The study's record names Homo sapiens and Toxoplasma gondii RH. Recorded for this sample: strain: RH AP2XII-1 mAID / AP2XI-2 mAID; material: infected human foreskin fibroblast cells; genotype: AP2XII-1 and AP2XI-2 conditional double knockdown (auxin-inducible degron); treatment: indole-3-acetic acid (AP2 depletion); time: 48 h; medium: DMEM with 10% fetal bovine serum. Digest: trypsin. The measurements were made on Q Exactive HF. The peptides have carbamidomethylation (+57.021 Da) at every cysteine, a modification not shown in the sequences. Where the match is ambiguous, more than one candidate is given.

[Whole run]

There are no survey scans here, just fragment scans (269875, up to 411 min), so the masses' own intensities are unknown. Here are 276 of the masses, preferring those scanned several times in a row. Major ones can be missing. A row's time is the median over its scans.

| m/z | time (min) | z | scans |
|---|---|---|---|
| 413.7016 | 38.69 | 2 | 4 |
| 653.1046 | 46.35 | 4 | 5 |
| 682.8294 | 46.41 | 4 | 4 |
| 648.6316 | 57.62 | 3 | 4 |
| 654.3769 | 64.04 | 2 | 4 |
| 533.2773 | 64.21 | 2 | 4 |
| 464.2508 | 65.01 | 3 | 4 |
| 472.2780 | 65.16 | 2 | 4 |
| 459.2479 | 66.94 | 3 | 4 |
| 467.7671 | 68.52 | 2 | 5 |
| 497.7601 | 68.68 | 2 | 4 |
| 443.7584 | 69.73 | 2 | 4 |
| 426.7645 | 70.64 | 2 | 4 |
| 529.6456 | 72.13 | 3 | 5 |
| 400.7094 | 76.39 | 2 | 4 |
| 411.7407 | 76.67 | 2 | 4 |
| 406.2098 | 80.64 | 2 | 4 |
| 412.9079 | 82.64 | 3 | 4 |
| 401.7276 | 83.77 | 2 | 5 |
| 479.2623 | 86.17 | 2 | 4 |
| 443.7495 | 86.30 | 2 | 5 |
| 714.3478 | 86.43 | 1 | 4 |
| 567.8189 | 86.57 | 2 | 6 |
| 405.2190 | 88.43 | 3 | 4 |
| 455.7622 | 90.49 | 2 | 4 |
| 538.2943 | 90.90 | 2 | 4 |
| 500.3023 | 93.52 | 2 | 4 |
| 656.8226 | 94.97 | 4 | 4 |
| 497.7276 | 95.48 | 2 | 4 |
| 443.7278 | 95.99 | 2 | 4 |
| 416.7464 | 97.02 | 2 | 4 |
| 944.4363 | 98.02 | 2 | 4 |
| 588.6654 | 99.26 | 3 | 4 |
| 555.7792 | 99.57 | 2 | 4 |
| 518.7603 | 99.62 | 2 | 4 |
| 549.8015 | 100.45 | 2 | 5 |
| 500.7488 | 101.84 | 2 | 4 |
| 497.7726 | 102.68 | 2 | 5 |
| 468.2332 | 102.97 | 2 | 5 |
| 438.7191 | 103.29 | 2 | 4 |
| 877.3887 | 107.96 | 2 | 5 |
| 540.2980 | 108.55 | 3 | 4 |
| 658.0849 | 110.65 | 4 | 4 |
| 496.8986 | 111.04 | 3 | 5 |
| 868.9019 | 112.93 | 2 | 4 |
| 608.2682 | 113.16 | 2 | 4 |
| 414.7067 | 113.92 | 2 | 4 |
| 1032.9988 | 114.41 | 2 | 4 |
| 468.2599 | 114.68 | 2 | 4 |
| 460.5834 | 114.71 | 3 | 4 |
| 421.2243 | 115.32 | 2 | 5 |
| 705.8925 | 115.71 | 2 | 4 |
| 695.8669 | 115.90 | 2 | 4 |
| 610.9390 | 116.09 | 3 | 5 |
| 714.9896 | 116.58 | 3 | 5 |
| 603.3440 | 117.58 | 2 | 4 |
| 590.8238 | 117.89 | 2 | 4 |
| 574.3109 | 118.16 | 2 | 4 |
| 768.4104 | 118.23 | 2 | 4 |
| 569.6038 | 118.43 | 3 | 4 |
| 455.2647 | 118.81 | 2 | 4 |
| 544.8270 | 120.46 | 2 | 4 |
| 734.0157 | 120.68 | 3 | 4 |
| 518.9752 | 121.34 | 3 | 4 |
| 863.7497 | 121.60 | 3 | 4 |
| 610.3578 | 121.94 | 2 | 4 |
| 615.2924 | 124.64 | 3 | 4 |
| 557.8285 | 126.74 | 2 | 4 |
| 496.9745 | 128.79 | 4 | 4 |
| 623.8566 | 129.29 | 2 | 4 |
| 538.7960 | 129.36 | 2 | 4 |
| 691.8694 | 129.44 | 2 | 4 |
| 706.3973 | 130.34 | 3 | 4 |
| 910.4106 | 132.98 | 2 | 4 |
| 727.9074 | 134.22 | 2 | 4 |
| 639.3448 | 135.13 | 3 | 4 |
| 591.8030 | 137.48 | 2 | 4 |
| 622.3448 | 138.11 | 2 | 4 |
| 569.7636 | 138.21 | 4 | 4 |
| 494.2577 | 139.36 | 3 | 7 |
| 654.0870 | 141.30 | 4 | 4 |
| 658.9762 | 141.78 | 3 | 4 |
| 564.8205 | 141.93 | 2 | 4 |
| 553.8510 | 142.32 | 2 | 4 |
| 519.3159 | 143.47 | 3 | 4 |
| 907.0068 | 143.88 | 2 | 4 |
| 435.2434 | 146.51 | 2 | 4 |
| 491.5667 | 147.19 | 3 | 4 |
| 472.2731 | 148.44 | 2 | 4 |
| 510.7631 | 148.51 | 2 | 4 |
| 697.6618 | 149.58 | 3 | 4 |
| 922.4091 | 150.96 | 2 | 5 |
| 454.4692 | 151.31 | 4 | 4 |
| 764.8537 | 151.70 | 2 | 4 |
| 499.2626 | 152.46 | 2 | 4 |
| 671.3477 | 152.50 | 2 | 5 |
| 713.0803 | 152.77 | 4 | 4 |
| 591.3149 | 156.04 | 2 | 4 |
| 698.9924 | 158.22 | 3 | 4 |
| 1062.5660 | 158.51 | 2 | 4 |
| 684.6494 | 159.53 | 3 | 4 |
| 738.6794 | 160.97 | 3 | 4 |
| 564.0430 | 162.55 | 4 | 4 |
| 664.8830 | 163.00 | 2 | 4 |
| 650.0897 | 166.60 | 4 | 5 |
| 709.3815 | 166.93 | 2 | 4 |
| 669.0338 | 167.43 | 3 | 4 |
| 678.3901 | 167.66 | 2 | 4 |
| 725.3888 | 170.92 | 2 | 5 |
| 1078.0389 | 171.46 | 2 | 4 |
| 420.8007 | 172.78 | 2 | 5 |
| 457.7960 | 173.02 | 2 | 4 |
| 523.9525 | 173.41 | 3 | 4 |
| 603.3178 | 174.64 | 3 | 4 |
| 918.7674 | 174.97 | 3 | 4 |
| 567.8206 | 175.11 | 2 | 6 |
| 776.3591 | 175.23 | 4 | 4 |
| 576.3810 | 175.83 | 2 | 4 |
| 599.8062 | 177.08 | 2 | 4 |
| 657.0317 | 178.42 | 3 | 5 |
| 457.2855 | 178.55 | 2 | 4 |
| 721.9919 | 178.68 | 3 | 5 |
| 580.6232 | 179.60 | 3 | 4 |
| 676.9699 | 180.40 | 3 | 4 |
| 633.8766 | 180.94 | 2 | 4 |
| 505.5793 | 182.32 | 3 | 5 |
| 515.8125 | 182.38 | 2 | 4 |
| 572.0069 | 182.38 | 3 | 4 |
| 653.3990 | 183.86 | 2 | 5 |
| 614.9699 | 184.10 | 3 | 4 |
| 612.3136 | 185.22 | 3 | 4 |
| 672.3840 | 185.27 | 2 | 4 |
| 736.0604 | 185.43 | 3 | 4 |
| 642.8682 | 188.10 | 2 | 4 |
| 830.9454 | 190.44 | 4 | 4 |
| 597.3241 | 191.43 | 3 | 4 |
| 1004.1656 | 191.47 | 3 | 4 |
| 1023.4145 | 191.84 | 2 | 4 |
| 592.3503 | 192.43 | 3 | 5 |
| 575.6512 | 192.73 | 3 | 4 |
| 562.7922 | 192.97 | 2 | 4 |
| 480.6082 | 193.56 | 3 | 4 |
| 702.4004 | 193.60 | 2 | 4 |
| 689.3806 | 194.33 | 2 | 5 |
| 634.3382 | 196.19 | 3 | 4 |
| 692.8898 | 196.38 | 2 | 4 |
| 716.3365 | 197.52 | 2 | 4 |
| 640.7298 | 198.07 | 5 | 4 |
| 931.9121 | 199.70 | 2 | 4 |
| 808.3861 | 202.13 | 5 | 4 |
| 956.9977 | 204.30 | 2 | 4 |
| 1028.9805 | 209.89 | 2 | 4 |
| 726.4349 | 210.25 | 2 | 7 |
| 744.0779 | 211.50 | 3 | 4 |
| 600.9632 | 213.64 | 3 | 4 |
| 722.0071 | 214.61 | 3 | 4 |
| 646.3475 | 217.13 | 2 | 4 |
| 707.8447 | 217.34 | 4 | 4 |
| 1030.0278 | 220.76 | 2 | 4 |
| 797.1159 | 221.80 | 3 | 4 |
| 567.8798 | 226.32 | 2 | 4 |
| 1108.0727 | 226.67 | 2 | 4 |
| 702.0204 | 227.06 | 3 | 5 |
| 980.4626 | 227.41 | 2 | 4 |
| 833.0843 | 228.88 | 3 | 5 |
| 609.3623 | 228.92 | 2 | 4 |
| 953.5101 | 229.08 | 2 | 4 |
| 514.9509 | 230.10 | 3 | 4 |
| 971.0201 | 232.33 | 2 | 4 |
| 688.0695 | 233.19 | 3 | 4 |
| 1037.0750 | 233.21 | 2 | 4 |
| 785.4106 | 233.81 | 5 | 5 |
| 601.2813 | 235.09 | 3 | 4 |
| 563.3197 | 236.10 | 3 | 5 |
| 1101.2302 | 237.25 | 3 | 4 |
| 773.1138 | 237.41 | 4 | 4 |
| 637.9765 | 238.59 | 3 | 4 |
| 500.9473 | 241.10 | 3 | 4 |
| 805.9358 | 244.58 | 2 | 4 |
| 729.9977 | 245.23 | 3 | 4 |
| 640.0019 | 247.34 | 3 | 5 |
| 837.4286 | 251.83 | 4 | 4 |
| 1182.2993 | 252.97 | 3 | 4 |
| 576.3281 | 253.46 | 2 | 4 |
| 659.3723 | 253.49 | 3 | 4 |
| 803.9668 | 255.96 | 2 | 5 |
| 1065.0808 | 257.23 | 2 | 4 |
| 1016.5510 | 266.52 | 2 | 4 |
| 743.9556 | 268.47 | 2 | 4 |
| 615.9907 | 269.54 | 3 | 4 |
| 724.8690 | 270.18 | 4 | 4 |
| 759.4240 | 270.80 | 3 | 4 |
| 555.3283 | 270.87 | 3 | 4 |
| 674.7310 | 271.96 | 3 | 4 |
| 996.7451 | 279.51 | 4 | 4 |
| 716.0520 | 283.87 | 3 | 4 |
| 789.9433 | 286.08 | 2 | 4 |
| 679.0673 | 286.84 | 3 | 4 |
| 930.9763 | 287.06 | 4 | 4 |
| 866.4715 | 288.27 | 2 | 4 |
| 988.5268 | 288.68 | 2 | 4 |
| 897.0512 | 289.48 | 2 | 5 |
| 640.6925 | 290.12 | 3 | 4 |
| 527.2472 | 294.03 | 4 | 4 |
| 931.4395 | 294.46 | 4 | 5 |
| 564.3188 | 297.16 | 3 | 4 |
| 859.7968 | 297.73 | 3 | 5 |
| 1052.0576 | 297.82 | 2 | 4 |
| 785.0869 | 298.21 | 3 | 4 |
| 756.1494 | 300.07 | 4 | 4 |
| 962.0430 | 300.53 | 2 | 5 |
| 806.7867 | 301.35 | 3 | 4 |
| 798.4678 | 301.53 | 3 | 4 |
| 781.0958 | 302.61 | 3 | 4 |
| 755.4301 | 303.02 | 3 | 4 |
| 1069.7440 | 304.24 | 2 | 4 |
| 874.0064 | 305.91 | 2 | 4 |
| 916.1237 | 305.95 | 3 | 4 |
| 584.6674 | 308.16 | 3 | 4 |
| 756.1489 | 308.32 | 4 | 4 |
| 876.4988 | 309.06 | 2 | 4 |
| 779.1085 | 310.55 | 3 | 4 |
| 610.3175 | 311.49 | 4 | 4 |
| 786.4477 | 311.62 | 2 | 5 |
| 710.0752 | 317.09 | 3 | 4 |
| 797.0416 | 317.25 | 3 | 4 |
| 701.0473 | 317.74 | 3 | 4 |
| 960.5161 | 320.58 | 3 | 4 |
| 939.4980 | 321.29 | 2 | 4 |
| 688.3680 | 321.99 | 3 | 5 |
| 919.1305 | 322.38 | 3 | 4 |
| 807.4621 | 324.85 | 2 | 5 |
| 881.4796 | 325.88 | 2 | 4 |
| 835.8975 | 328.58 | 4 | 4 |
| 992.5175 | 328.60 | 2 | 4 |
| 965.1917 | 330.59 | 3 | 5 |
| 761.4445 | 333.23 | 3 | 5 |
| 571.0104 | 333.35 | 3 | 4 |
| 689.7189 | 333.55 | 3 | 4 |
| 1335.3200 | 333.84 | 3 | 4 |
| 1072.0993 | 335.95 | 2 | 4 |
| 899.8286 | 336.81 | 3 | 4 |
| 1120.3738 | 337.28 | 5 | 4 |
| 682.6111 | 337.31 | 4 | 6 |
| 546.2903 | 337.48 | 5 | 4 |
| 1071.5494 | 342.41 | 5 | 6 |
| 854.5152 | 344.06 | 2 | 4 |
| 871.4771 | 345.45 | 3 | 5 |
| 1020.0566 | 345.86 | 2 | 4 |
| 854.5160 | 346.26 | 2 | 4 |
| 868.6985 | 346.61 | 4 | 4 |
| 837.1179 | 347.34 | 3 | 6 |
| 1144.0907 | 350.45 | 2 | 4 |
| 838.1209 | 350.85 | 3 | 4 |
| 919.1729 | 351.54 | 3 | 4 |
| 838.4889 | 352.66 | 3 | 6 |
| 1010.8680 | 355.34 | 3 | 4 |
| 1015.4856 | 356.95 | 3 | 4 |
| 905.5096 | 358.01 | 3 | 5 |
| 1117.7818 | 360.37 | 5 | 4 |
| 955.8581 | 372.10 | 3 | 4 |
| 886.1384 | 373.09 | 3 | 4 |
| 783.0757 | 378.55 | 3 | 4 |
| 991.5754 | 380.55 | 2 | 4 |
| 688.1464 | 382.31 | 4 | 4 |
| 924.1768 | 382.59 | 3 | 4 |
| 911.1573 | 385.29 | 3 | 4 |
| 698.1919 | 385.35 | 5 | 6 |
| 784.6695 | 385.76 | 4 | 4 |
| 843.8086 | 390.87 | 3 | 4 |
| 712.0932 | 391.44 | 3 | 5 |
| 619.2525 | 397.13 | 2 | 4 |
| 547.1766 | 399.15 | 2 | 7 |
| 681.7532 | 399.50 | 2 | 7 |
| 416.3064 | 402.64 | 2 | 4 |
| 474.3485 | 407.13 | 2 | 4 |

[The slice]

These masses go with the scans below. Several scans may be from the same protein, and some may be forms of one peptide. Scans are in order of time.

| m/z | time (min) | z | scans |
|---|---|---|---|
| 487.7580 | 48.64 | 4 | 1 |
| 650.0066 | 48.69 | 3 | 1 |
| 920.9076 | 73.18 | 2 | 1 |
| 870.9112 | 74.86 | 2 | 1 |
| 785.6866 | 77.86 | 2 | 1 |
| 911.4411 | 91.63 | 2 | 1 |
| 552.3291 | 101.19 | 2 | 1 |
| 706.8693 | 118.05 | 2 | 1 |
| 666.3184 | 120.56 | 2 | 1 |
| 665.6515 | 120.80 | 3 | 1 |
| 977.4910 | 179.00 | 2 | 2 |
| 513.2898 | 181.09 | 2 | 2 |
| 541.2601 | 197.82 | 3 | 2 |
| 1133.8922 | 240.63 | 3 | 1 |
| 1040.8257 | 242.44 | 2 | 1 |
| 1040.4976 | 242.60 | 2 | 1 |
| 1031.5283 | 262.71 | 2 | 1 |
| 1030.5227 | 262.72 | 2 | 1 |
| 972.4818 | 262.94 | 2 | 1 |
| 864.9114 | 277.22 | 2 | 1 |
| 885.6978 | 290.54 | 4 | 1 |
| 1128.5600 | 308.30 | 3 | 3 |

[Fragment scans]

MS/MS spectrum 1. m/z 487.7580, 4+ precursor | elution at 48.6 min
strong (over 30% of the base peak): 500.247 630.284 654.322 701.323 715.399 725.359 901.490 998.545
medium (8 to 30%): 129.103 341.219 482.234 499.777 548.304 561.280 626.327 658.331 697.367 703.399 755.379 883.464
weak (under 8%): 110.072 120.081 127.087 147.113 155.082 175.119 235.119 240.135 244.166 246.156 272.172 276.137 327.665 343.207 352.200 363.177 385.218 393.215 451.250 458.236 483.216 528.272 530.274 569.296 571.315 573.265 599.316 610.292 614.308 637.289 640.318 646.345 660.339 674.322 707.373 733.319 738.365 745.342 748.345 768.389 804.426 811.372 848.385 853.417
Matched peaks: imm(H) (110.072) | b2-17^2 (127.087) | y1-18 (129.103) | y1 (147.113) | int PG (155.082) | int PH (235.119) | y2 (244.166) | b6^2 (327.665) | y3 (341.219) | y6^2 (352.200) | int PHQ (363.177) | b3 (385.218) | int PPPT (393.215) | y8^2 (451.250) | b4-18 (482.234) | b4-17 (483.216) | y9^2 (499.777) | b4 (500.247) | int PPTPH (530.274) | y10^2 (548.304) | int PTPHQ (561.280) | b13-18^2 (614.308) | a6 (626.327) | b6-17 (637.289) | b6 (654.322) | int PPTPHQ (658.331) | a7 (697.367) | b7 (725.359) | b9 (853.417) | y8 (901.490) | y9 (998.545)
Best match: RLDDPGAAGPPPTPHQPPK, probability 0.99
Protein: WD domain, G-beta repeat-containing protein (BN1205_095880, B6K8P5, Toxoplasma gondii)

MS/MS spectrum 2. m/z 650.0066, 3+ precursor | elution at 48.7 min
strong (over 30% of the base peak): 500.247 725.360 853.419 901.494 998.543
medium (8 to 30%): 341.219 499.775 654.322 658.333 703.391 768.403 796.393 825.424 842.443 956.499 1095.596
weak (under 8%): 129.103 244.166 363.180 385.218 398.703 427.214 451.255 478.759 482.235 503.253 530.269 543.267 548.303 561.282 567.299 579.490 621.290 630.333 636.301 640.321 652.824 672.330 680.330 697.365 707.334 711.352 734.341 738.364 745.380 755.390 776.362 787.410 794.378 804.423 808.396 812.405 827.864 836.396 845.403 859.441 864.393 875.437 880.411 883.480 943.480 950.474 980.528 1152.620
Same neutral mass as scan 1, in a different charge state and at about the same time. The peaks in common include that scan's b9, y2, y3, y8, y8^2, y9, y9^2 and y10^2.
Matched peaks: y1-18 (129.103) | y2 (244.166) | y3 (341.219) | b7^2 (363.180) | b3 (385.218) | b8^2 (398.703) | b9^2 (427.214) | y8^2 (451.255) | b4-18 (482.235) | y9^2 (499.775) | b4 (500.247) | y10^2 (548.303) | int PTPHQ (561.282) | b6 (654.322) | int PPTPHQ (658.333) | a7 (697.365) | y6 (703.391) | b7 (725.360) | a8 (768.403) | y7-17 (787.410) | b8 (796.393) | a9 (825.424) | b9-17 (836.396) | b9 (853.419) | y8-18 (883.480) | y8 (901.494) | b10 (950.474) | y9-18 (980.528) | y9 (998.543) | y10 (1095.596) | y11 (1152.620)
Best match: RLDDPGAAGPPPTPHQPPK, probability 0.99
Protein: WD domain, G-beta repeat-containing protein (BN1205_095880, B6K8P5, Toxoplasma gondii)

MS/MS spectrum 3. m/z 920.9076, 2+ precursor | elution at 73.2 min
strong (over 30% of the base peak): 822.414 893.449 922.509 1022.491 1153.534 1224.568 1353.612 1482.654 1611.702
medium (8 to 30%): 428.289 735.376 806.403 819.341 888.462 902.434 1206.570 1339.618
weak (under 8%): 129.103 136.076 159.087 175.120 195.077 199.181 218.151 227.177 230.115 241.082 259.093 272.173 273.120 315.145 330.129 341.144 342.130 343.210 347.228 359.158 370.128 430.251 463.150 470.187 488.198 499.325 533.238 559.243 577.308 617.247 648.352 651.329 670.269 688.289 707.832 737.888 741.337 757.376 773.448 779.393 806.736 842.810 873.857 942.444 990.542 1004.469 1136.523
Matched peaks: y1 (175.120) | b2 (230.115) | int EE-18 (241.082) | int EE (259.093) | y2 (272.173) | int EEA (330.129) | b3-18 (341.144) | b3-17 (342.130) | y3 (343.210) | b3 (359.158) | b4-18 (470.187) | b4 (488.198) | y5 (577.308) | b5 (617.247) | y6 (648.352) | b6-18 (670.269) | b6 (688.289) | y7 (735.376) | y8 (822.414) | y9 (893.449) | y10-18 (1004.469) | y10 (1022.491) | y11-17 (1136.523) | y11 (1153.534) | y12-18 (1206.570) | y12 (1224.568) | y13 (1353.612) | y14 (1482.654) | y15 (1611.702)
Best match: TQEEEAMEASSAFSAPR, probability 0.99
Protein: WD domain, G-beta repeat-containing protein (BN1205_095880, B6K8P5, Toxoplasma gondii)

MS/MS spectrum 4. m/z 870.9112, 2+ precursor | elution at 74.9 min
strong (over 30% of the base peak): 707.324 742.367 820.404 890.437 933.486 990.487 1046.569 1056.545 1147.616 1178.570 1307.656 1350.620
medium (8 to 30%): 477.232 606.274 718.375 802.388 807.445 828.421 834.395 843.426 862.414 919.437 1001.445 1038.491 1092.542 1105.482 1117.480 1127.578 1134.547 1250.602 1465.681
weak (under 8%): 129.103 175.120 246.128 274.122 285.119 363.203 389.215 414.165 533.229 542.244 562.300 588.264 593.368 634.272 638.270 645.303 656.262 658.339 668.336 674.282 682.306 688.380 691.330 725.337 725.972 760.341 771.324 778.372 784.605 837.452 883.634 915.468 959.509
Matched peaks: y1-18 (129.103) | b3-18 (274.122) | y4 (562.300) | y5 (691.330) | y13^2 (725.337) | y6-18 (802.388) | y7 (919.437) | y10 (1134.547) | y12 (1350.620)
Best match: FSGVSEGASVEETQWK, probability 0.90
Protein: WD domain, G-beta repeat-containing protein (BN1205_095880, B6K8P5, Toxoplasma gondii)
Probably co-isolated: NSTECTLILTEGDSAK (2+, m/z 869.91): y5 (477.232) | y6 (606.274) | y8 (820.404) | y9 (933.486) | y10 (1046.569) | y11 (1147.616)

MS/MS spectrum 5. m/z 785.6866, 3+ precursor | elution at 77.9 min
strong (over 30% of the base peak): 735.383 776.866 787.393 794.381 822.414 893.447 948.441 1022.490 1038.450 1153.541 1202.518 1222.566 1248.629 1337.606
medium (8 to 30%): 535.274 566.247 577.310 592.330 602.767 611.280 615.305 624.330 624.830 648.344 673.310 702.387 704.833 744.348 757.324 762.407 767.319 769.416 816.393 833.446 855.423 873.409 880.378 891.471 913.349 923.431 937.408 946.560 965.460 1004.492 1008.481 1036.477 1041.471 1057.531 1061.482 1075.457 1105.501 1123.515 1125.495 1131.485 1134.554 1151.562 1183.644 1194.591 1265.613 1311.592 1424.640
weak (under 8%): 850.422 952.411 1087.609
Against scan 3, the neutral mass is about 514.24 Da heavier. The peaks in common include scan 3's y5, y6, y7, y8, y9, y10 and y11. Moved by the same mass: scan 3's b2 to 744.348 (b7 here), b3 to 873.409 (b8 here), b5 to 1131.485 (b10 here), b6 to 1202.518 (b11 here).
Matched peaks: b10^2 (566.247) | y5 (577.310) | y6 (648.344) | y7 (735.383) | b7 (744.348) | b14^2 (767.319) | y8 (822.414) | b8 (873.409) | y9 (893.447) | y10-18 (1004.492) | y10 (1022.490) | y20-17^2 (1105.501) | b10 (1131.485) | y11 (1153.541) | b11 (1202.518)
Best match: AGEEKTQEEEAMEASSAFSAPR, probability 0.90
Protein: WD domain, G-beta repeat-containing protein (BN1205_095880, B6K8P5, Toxoplasma gondii)

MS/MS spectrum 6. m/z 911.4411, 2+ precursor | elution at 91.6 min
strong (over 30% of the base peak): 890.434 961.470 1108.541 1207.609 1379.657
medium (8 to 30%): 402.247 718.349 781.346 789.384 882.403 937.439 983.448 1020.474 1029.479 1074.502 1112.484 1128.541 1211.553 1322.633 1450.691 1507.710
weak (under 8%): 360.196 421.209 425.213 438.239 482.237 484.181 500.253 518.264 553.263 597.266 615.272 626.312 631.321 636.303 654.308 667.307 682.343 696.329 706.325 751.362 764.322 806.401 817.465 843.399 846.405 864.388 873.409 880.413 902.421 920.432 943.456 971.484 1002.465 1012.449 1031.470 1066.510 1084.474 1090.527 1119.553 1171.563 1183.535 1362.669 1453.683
Matched peaks: y4 (402.247) | b6-18 (425.213) | b7-18 (482.237) | b8-18 (597.266) | b8 (615.272) | y6 (631.321) | b9-18 (696.329) | y7 (718.349) | y8 (789.384) | b10-18 (843.399) | y9-17 (873.409) | y9 (890.434) | y10-18 (943.456) | y10 (961.470) | y11-18 (1090.527) | y11 (1108.541) | y12 (1207.609) | y13 (1322.633) | y14 (1379.657) | y15 (1450.691) | y16 (1507.710)
Best match: LGGSGAGDVFATASNDGGIR, probability 0.99
Protein: WD domain, G-beta repeat-containing protein (BN1205_095880, B6K8P5, Toxoplasma gondii)
Probably co-isolated: VIM[Oxidation]SAPPKDDTPMFVM[Oxidation]GVNNDQYK (3+, m/z 910.43): b3 (360.196) | y3 (438.239) | b5 (518.264) | y4 (553.263) | y5 (667.307) | y6 (781.346) | y7 (880.413) | y8 (937.439) | y9 (1084.474) | b11 (1171.563) | y10 (1183.535)

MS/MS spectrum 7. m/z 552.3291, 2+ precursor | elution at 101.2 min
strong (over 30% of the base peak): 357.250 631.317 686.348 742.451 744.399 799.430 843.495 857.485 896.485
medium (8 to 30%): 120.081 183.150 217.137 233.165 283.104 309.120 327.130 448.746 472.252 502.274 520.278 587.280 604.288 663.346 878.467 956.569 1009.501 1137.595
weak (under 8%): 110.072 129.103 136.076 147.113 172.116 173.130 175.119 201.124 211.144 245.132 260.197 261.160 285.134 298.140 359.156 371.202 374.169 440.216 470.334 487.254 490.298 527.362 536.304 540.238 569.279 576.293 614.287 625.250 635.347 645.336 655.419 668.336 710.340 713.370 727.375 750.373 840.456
Matched peaks: imm(F) (120.081) | y1-18 (129.103) | y1 (147.113) | a2 (233.165) | y2 (260.197) | b2 (261.160) | y3 (357.250) | int TSQG (374.169) | y4 (470.334) | y5 (527.362) | y6 (655.419) | y7 (742.451) | y8 (843.495) | y9 (956.569)
Best match: FLTSQGLPIK, probability 0.99
Protein: Putative transmembrane protein (BN1205_025230, V4Z655, Toxoplasma gondii)
Probably co-isolated: MILLEVNNR (2+, m/z 551.31): y1 (175.119) | b2 (245.132) | y4 (502.274) | y5 (631.317) | y6 (744.399) | y7 (857.485)

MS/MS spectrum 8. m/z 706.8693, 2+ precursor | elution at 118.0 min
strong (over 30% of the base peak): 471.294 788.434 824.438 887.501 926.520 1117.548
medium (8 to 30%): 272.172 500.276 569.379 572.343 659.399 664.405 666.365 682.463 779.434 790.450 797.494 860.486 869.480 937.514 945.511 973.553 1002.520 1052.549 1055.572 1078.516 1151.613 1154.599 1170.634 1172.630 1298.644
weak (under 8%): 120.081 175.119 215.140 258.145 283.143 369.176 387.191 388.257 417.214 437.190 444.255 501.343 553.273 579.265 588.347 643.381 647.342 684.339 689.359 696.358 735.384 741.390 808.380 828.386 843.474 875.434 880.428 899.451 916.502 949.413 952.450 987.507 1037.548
Matched peaks: y1 (175.119) | y5 (569.379) | y6 (682.463) | y7 (797.494) | y8 (926.520) | y9 (1055.572)
Best match: IDEEEDIPLIAR, probability 0.99
Protein: Putative transmembrane protein (BN1205_025230, V4Z655, Toxoplasma gondii)
Probably co-isolated: LGSTDLCYIAAVK (2+, m/z 705.87): b3 (258.145) | y4 (388.257) | y5 (501.343) | y6 (664.405) | y7 (824.438) | y8 (937.514) | y9 (1052.549)

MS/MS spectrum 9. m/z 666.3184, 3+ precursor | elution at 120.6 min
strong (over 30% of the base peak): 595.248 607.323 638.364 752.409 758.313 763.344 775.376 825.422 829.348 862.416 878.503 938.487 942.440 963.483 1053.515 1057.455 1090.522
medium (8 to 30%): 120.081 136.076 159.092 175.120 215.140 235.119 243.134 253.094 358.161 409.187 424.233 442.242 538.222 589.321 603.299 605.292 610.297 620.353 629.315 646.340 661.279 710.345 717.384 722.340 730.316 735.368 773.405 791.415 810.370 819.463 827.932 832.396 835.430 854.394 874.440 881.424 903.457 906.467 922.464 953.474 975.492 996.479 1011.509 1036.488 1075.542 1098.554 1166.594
Matched peaks: imm(Y) (136.076) | imm(W) (159.092) | b2 (253.094) | b4 (409.187) | y4-18 (424.233) | y4 (442.242) | b5 (538.222) | b6 (595.248) | y6-18 (620.353) | y6 (638.364) | a7 (730.316) | y7 (752.409) | b7 (758.313) | b8 (829.348) | y8 (938.487) | b9 (942.440) | y9-17 (1036.488) | y9 (1053.515) | b10 (1057.455) | y10 (1166.594)
Best match: DHGVEGYALDWNPVHTGK via the M+2 peak, probability 0.99
Protein: WD domain, G-beta repeat-containing protein (BN1205_095880, B6K8P5, Toxoplasma gondii)

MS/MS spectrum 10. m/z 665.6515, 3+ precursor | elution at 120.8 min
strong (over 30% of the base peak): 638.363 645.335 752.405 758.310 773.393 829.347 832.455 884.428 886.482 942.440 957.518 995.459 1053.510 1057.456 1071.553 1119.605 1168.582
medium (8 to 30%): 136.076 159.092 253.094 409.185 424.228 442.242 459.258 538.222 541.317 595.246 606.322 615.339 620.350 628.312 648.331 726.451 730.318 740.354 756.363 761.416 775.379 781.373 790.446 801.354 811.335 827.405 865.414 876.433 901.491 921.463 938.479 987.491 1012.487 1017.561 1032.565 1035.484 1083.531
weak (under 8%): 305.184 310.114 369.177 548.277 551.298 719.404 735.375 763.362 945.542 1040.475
Matched peaks: imm(Y) (136.076) | imm(W) (159.092) | b2 (253.094) | y3 (305.184) | b3 (310.114) | b4 (409.185) | y4-18 (424.228) | y4 (442.242) | b5 (538.222) | y5 (541.317) | b6 (595.246) | y6-18 (620.350) | y6 (638.363) | a7 (730.318) | y7-17 (735.375) | y7 (752.405) | b7 (758.310) | a8 (801.354) | b8-18 (811.335) | b8 (829.347) | y8-17 (921.463) | y8 (938.479) | b9 (942.440) | y9 (1053.510) | b10 (1057.456)
Best match: DHGVEGYALDWNPVHTGK, probability 0.99
Protein: WD domain, G-beta repeat-containing protein (BN1205_095880, B6K8P5, Toxoplasma gondii)
Probably co-isolated: LPSSLALSASLDR (2+, m/z 665.38): y6 (648.331) | y7 (761.416) | y8 (832.455) | y9 (945.542) | y10 (1032.565) | y11 (1119.605)

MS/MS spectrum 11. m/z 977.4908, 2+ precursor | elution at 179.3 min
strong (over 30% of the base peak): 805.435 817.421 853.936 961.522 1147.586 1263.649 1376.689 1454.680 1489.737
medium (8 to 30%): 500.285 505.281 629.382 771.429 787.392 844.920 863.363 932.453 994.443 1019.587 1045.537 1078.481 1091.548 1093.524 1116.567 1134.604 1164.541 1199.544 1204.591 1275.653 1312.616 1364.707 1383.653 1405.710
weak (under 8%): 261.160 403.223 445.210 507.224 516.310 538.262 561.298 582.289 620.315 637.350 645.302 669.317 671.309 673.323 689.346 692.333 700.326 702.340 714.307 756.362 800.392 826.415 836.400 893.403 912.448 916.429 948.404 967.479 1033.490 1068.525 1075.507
Matched peaks: b4 (500.285) | y5 (561.298) | y6 (689.346) | y12^2 (692.333) | y7 (826.415) | y16-17^2 (912.448) | y10 (1199.544) | y11 (1312.616) | y12 (1383.653) | y13 (1454.680)
Best match: LSLWAALDEEHQGEISR, probability 0.90
Protein: Putative transmembrane protein (BN1205_025230, V4Z655, Toxoplasma gondii)
Probably co-isolated: LPFFDESGTVASSTLTQGEGVPAHPVER (3+, m/z 976.82): b4 (505.281) | y7 (805.435) | b8 (893.403) | y9 (961.522) | b9 (994.443) | b10 (1093.524) | y11 (1147.586) | y13 (1376.689)

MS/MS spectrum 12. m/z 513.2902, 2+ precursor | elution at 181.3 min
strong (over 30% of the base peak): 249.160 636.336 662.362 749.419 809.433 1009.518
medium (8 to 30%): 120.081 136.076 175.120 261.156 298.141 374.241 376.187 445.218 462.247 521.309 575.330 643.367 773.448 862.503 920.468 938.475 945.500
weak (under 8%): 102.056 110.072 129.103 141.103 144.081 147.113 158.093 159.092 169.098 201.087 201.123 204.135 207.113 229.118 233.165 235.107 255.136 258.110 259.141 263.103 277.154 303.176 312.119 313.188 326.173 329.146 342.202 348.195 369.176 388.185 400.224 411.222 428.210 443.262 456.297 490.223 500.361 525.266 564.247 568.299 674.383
Matched peaks: imm(F) (120.081) | y1-18 (129.103) | imm(Y) (136.076) | y1 (147.113) | int LD-28 (201.123) | y2 (204.135) | int LD (229.118) | int DF-28 (235.107) | a2 (249.160) | b2-18 (259.141) | y3 (261.156) | int DF (263.103) | b2 (277.154) | int LLD (342.202) | y4 (374.241) | int LDF (376.187) | y5 (521.309) | y6 (636.336) | y7 (749.419) | y8 (862.503)
Best match: YLLDFIGGK, probability 0.99
Protein: Putative transmembrane protein (BN1205_025230, V4Z655, Toxoplasma gondii)

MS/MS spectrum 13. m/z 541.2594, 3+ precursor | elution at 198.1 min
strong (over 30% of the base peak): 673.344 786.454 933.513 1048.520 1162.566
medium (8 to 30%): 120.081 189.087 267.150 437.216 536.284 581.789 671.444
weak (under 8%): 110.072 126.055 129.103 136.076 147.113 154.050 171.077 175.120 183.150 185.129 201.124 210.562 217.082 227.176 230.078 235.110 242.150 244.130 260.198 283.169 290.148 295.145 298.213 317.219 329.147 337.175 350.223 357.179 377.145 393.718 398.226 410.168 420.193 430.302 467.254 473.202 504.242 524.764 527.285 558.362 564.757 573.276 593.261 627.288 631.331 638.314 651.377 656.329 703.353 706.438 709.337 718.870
Matched peaks: imm(H) (110.072) | imm(F) (120.081) | y1 (175.120) | a2 (189.087) | b2 (217.082) | int ND (230.078) | int SGV (244.130) | y2 (290.148) | int VND (329.147) | y5^2 (337.175) | int NDF (377.145) | y6^2 (393.718) | y3-17 (420.193) | y3 (437.216) | y7^2 (467.254) | y8^2 (524.764) | y4 (536.284) | y9-17^2 (573.276) | y9^2 (581.789) | y10^2 (631.331) | y5 (673.344) | y12^2 (703.353) | y8 (1048.520) | y9 (1162.566)
Best match: SESGVNDFLHVFDR, probability 0.99
Protein: Putative transmembrane protein (BN1205_025230, V4Z655, Toxoplasma gondii)

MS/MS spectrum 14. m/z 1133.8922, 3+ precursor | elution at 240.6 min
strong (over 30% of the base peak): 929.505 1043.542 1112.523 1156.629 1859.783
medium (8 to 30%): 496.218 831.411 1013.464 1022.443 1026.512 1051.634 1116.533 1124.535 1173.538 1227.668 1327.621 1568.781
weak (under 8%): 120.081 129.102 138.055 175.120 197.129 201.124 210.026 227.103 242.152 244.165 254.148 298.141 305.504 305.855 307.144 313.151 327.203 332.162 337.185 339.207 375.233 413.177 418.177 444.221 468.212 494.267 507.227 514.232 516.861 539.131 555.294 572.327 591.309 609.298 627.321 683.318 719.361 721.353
Matched peaks: imm(F) (120.081) | y1 (175.120) | int SL (201.124) | b4-18 (313.151) | y3 (375.233) | y5 (591.309) | y6 (719.361) | y8 (929.505) | b10 (1013.464) | y9-17 (1026.512) | y9 (1043.542) | b11 (1112.523) | y10 (1156.629) | y11 (1227.668) | b13 (1327.621) | b15 (1568.781)
Best match: GTTAVSPDHFVSQLQAM[Oxidation]EEQALNPIQSESLR, probability 0.90
Protein: Putative transmembrane protein (BN1205_025230, V4Z655, Toxoplasma gondii)

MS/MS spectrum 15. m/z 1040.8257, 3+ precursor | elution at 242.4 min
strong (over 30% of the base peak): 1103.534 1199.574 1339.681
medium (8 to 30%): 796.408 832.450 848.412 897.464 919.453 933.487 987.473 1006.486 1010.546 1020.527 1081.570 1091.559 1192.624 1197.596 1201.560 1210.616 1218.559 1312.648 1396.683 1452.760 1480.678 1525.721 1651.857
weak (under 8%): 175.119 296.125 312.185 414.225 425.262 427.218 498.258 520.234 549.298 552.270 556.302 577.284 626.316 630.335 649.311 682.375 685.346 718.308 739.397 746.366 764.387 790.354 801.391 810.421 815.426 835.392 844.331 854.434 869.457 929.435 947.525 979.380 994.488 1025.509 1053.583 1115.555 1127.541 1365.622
Matched peaks: y1 (175.119) | b3 (414.225) | y3 (425.262) | y9^2 (552.270) | y4 (556.302) | y5 (685.346) | b7 (796.408) | y6 (848.412) | b8 (897.464) | y7 (919.453) | y8 (1006.486) | b9 (1010.546) | a10 (1053.583) | b10 (1081.570) | y9 (1103.534) | b11-18 (1192.624) | b11 (1210.616) | y10 (1218.559) | y11 (1365.622) | b13 (1396.683) | y12 (1480.678) | b14 (1525.721)
Best match: AWRPGIDTLAEGEELDFDPSAYEMLHR via the M+2 peak, probability 0.99
Protein: WD domain, G-beta repeat-containing protein (BN1205_095880, B6K8P5, Toxoplasma gondii)

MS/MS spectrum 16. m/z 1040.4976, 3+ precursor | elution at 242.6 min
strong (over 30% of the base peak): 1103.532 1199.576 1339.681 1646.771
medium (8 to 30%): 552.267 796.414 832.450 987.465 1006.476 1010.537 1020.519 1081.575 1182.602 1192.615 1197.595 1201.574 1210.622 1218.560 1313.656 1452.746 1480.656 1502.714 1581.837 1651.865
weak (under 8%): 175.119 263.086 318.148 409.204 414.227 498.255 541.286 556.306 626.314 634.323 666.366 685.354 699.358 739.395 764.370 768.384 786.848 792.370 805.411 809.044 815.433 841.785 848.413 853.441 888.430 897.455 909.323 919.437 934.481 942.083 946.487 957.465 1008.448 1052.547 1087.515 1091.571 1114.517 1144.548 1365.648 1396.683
Matched peaks: y1 (175.119) | b3 (414.227) | b10^2 (541.286) | y9^2 (552.267) | y4 (556.306) | b12^2 (634.323) | y5 (685.354) | b7 (796.414) | y6 (848.413) | b8 (897.455) | y7 (919.437) | y8 (1006.476) | b9 (1010.537) | b10 (1081.575) | y9 (1103.532) | b11-18 (1192.615) | b11 (1210.622) | y10 (1218.560) | y11 (1365.648) | b13 (1396.683) | y12 (1480.656)
Best match: AWRPGIDTLAEGEELDFDPSAYEMLHR via the M+1 peak, probability 0.99
Protein: WD domain, G-beta repeat-containing protein (BN1205_095880, B6K8P5, Toxoplasma gondii)

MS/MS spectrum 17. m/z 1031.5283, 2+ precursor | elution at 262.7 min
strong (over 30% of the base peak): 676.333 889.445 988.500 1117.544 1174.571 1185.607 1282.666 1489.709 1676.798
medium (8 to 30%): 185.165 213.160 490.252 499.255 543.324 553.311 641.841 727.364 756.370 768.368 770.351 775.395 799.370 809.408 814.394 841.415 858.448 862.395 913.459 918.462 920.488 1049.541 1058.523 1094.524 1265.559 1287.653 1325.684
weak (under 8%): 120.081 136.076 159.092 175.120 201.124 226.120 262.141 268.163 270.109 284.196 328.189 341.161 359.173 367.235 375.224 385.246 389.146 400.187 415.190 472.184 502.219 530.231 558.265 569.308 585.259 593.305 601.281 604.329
Matched peaks: imm(W) (159.092) | a2 (185.165) | b2 (213.160) | y2 (262.141) | b3 (284.196) | int ATW-18 (341.161) | int ATW (359.173) | b4-18 (367.235) | y3 (375.224) | b4 (385.246) | int WSD (389.146) | y4 (490.252) | b5-18 (553.311) | y5 (676.333) | y6 (775.395) | y7 (889.445) | y8 (988.500) | y9 (1117.544) | y10 (1174.571) | y11 (1287.653) | y13 (1489.709)
Best match: LVATWSDLGEVNVWDIDK via the M+2 peak, probability 0.99
Protein: WD domain, G-beta repeat-containing protein (BN1205_095880, B6K8P5, Toxoplasma gondii)

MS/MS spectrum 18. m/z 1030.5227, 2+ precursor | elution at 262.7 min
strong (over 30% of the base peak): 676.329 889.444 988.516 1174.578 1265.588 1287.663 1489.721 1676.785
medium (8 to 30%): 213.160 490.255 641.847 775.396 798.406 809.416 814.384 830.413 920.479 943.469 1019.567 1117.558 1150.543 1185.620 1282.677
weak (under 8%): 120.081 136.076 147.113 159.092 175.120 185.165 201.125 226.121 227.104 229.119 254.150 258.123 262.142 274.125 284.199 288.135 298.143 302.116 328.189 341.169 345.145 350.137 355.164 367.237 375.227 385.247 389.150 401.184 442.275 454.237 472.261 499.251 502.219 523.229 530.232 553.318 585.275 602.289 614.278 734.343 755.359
Matched peaks: y1 (147.113) | imm(W) (159.092) | a2 (185.165) | int DL-28 (201.125) | b2 (213.160) | int DL (229.119) | y2 (262.142) | b3 (284.199) | int TW (288.135) | int WD (302.116) | b4-18 (367.237) | y3 (375.227) | b4 (385.247) | int VWD (401.184) | y4 (490.255) | b5-18 (553.318) | y5 (676.329) | b7-18 (755.359) | y6 (775.396) | y7 (889.444) | y8 (988.516) | y9 (1117.558) | y10 (1174.578) | y11 (1287.663) | y13 (1489.721)
Best match: LVATWSDLGEVNVWDIDK, probability 0.99
Protein: WD domain, G-beta repeat-containing protein (BN1205_095880, B6K8P5, Toxoplasma gondii)

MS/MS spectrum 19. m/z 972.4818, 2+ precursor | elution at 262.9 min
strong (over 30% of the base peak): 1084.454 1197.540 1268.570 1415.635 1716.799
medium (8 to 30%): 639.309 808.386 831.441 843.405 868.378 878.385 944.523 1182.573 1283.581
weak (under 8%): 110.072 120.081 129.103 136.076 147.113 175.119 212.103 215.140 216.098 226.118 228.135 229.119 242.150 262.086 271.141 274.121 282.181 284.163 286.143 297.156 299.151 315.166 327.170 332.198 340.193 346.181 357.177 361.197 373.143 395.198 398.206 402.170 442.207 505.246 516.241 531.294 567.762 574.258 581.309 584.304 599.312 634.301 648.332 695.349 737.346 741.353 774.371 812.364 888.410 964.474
Matched peaks: imm(F) (120.081) | y1 (175.119) | int TL (215.140) | int QS (216.098) | b2 (228.135) | b3-18 (297.156) | b3 (315.166) | int LFA (332.198) | y2 (361.197) | b4-18 (398.206) | y4 (639.309) | y7 (868.378) | y9 (1084.454) | y10 (1197.540) | y11 (1268.570) | y12 (1415.635) | y15 (1716.799)
Best match: VQSTLFAISEGGDMFWR, probability 0.90
Protein: Putative transmembrane protein (BN1205_025230, V4Z655, Toxoplasma gondii)

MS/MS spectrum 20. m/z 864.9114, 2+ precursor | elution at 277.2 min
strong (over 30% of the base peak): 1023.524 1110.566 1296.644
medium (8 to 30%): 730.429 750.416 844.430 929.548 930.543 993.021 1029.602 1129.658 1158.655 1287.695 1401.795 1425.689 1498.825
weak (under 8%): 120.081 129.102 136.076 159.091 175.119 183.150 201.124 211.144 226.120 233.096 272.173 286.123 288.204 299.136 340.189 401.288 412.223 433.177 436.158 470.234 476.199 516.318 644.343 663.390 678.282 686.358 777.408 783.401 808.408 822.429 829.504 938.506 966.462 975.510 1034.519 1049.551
Matched peaks: imm(F) (120.081) | imm(W) (159.091) | y1 (175.119) | int LS (201.124) | int TM (233.096) | b3-18 (286.123) | y2 (288.204) | y3 (401.288) | b4 (433.177) | y4 (516.318) | y5 (663.390) | y6 (750.416) | y8 (1023.524) | y9 (1110.566) | y10 (1296.644) | y11 (1425.689)
Best match: ATMEWSCLSFDILR, probability 0.99
Protein: WD domain, G-beta repeat-containing protein (BN1205_095880, B6K8P5, Toxoplasma gondii)

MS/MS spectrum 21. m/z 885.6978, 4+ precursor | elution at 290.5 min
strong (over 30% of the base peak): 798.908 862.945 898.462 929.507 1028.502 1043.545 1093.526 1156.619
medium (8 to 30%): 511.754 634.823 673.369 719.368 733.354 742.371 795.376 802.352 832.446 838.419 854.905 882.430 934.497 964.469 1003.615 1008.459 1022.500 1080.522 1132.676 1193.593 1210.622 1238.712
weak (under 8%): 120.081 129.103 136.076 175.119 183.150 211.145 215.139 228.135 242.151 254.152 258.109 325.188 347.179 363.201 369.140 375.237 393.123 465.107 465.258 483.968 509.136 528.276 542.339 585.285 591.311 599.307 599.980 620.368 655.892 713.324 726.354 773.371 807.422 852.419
Relative to scan 14, this peptide measures about 140.11 Da heavier. Recurring here: scan 14's y1, y3, y5, y6, y8, y9 and y10.
Matched peaks: imm(F) (120.081) | y1 (175.119) | int PI-28 (183.150) | int PI (211.145) | int LN (228.135) | int QL (242.151) | int EQ (258.109) | int LNP (325.188) | y3 (375.237) | y8^2 (465.258) | b10^2 (511.754) | b11^2 (585.285) | y5 (591.311) | b17^3 (599.307) | b12^2 (634.823) | b7 (673.369) | y6 (719.368) | b14-18^2 (733.354) | b14^2 (742.371) | b22^3 (795.376) | b15^2 (798.908) | y14^2 (807.422) | y7 (832.446) | b16^2 (862.945) | b17^2 (898.462) | y8 (929.507) | b10 (1022.500) | b19^2 (1028.502) | y9 (1043.545) | y10 (1156.619) | y11-17 (1210.622)
Best match: RGTTAVSPDHFVSQLQAMEEQALNPIQSESLR, probability 0.99
Protein: Putative transmembrane protein (BN1205_025230, V4Z655, Toxoplasma gondii)

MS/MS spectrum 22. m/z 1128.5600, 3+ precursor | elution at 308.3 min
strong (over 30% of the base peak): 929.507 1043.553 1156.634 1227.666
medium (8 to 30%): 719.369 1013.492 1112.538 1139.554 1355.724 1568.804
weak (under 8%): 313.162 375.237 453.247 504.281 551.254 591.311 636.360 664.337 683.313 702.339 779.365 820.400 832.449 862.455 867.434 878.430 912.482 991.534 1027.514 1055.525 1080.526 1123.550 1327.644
Compared with scan 14, the neutral mass is about 16.00 Da lighter. Recurring here: scan 14's b13, y3, y5, y6, y8, y9, y10 and y11.
Matched peaks: y3 (375.237) | int NPIQ (453.247) | y4 (504.281) | y5 (591.311) | int PDHFVS (683.313) | y6-17 (702.339) | y6 (719.369) | b16^2 (820.400) | y7 (832.449) | y8-17 (912.482) | y8 (929.507) | y9 (1043.553) | b11 (1112.538) | y10 (1156.634) | y11 (1227.666) | b13 (1327.644) | y12 (1355.724)
Best match: GTTAVSPDHFVSQLQAMEEQALNPIQSESLR, probability 0.90
Protein: Putative transmembrane protein (BN1205_025230, V4Z655, Toxoplasma gondii)

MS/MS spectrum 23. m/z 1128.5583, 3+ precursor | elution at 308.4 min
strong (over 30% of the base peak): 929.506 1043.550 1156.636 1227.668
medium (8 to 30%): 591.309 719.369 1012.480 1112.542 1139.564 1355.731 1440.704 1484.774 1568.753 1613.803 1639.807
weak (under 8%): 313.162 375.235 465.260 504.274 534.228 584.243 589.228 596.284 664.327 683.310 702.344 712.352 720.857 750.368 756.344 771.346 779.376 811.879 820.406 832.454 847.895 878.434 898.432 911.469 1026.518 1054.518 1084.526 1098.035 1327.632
The same precursor as scan 22 and at about the same time. Shared peaks include scan 22's y5, y6, y7, y8, y9, y10, y11 and y12.
Matched peaks: y3 (375.235) | y8^2 (465.260) | y4 (504.274) | y5 (591.309) | int PDHFV (596.284) | b13^2 (664.327) | int PDHFVS (683.310) | y6-17 (702.344) | b14-17^2 (712.352) | y6 (719.369) | b14^2 (720.857) | b16^2 (820.406) | y7 (832.454) | y8 (929.506) | y9-17 (1026.518) | y9 (1043.550) | y19-17^2 (1084.526) | b11 (1112.542) | y10 (1156.636) | y11 (1227.668) | b13 (1327.632) | y12 (1355.731) | b14 (1440.704) | y13 (1484.774) | b15 (1568.753) | y14 (1613.803) | b16 (1639.807)
Best match: GTTAVSPDHFVSQLQAMEEQALNPIQSESLR, probability 0.99
Protein: Putative transmembrane protein (BN1205_025230, V4Z655, Toxoplasma gondii)

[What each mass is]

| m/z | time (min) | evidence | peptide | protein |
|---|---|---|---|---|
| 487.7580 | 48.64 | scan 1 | RLDDPGAAGPPPTPHQPPK | WD domain, G-beta repeat-containing protein (B6K8P5) |
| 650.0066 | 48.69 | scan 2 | RLDDPGAAGPPPTPHQPPK | WD domain, G-beta repeat-containing protein (B6K8P5) |
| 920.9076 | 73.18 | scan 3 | TQEEEAMEASSAFSAPR | WD domain, G-beta repeat-containing protein (B6K8P5) |
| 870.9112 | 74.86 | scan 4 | FSGVSEGASVEETQWK | WD domain, G-beta repeat-containing protein (B6K8P5) |
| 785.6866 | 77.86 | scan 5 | AGEEKTQEEEAMEASSAFSAPR | WD domain, G-beta repeat-containing protein (B6K8P5) |
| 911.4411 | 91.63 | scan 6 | LGGSGAGDVFATASNDGGIR | WD domain, G-beta repeat-containing protein (B6K8P5) |
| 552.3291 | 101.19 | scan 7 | FLTSQGLPIK | Putative transmembrane protein (V4Z655) |
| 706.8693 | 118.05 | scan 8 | IDEEEDIPLIAR | Putative transmembrane protein (V4Z655) |
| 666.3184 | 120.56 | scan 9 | DHGVEGYALDWNPVHTGK via the M+2 peak | WD domain, G-beta repeat-containing protein (B6K8P5) |
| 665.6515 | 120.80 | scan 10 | DHGVEGYALDWNPVHTGK | WD domain, G-beta repeat-containing protein (B6K8P5) |
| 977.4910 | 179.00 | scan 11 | LSLWAALDEEHQGEISR | Putative transmembrane protein (V4Z655) |
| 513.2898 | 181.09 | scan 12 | YLLDFIGGK | Putative transmembrane protein (V4Z655) |
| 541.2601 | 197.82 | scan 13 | SESGVNDFLHVFDR | Putative transmembrane protein (V4Z655) |
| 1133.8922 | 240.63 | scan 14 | GTTAVSPDHFVSQLQAM[Oxidation]EEQALNPIQSESLR | Putative transmembrane protein (V4Z655) |
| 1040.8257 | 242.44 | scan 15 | AWRPGIDTLAEGEELDFDPSAYEMLHR via the M+2 peak | WD domain, G-beta repeat-containing protein (B6K8P5) |
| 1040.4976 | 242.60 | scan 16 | AWRPGIDTLAEGEELDFDPSAYEMLHR via the M+1 peak | WD domain, G-beta repeat-containing protein (B6K8P5) |
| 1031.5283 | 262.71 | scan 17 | LVATWSDLGEVNVWDIDK via the M+2 peak | WD domain, G-beta repeat-containing protein (B6K8P5) |
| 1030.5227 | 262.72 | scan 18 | LVATWSDLGEVNVWDIDK | WD domain, G-beta repeat-containing protein (B6K8P5) |
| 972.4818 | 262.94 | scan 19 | VQSTLFAISEGGDMFWR | Putative transmembrane protein (V4Z655) |
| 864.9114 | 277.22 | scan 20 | ATMEWSCLSFDILR | WD domain, G-beta repeat-containing protein (B6K8P5) |
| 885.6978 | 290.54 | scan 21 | RGTTAVSPDHFVSQLQAMEEQALNPIQSESLR | Putative transmembrane protein (V4Z655) |
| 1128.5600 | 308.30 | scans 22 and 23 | GTTAVSPDHFVSQLQAMEEQALNPIQSESLR | Putative transmembrane protein (V4Z655) |

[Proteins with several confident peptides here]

- Scans 1, 2, 3, 4, 5, 6, 9, 10, 15, 16, 17, 18 and 20: 9 peptides of WD domain, G-beta repeat-containing protein (BN1205_095880, B6K8P5, Toxoplasma gondii). These scans cover residues 5-26, 105-145, 235-252, 256-274, 279-296 and 336-371 of its 535 residues.
- Scans 7, 8, 11, 12, 13, 14, 19, 21, 22 and 23: 8 peptides of Putative transmembrane protein (BN1205_025230, V4Z655, Toxoplasma gondii). These scans cover residues 750-761, 1054-1070, 1088-1104, 1110-1133 and 1205-1245 of its 1254 residues.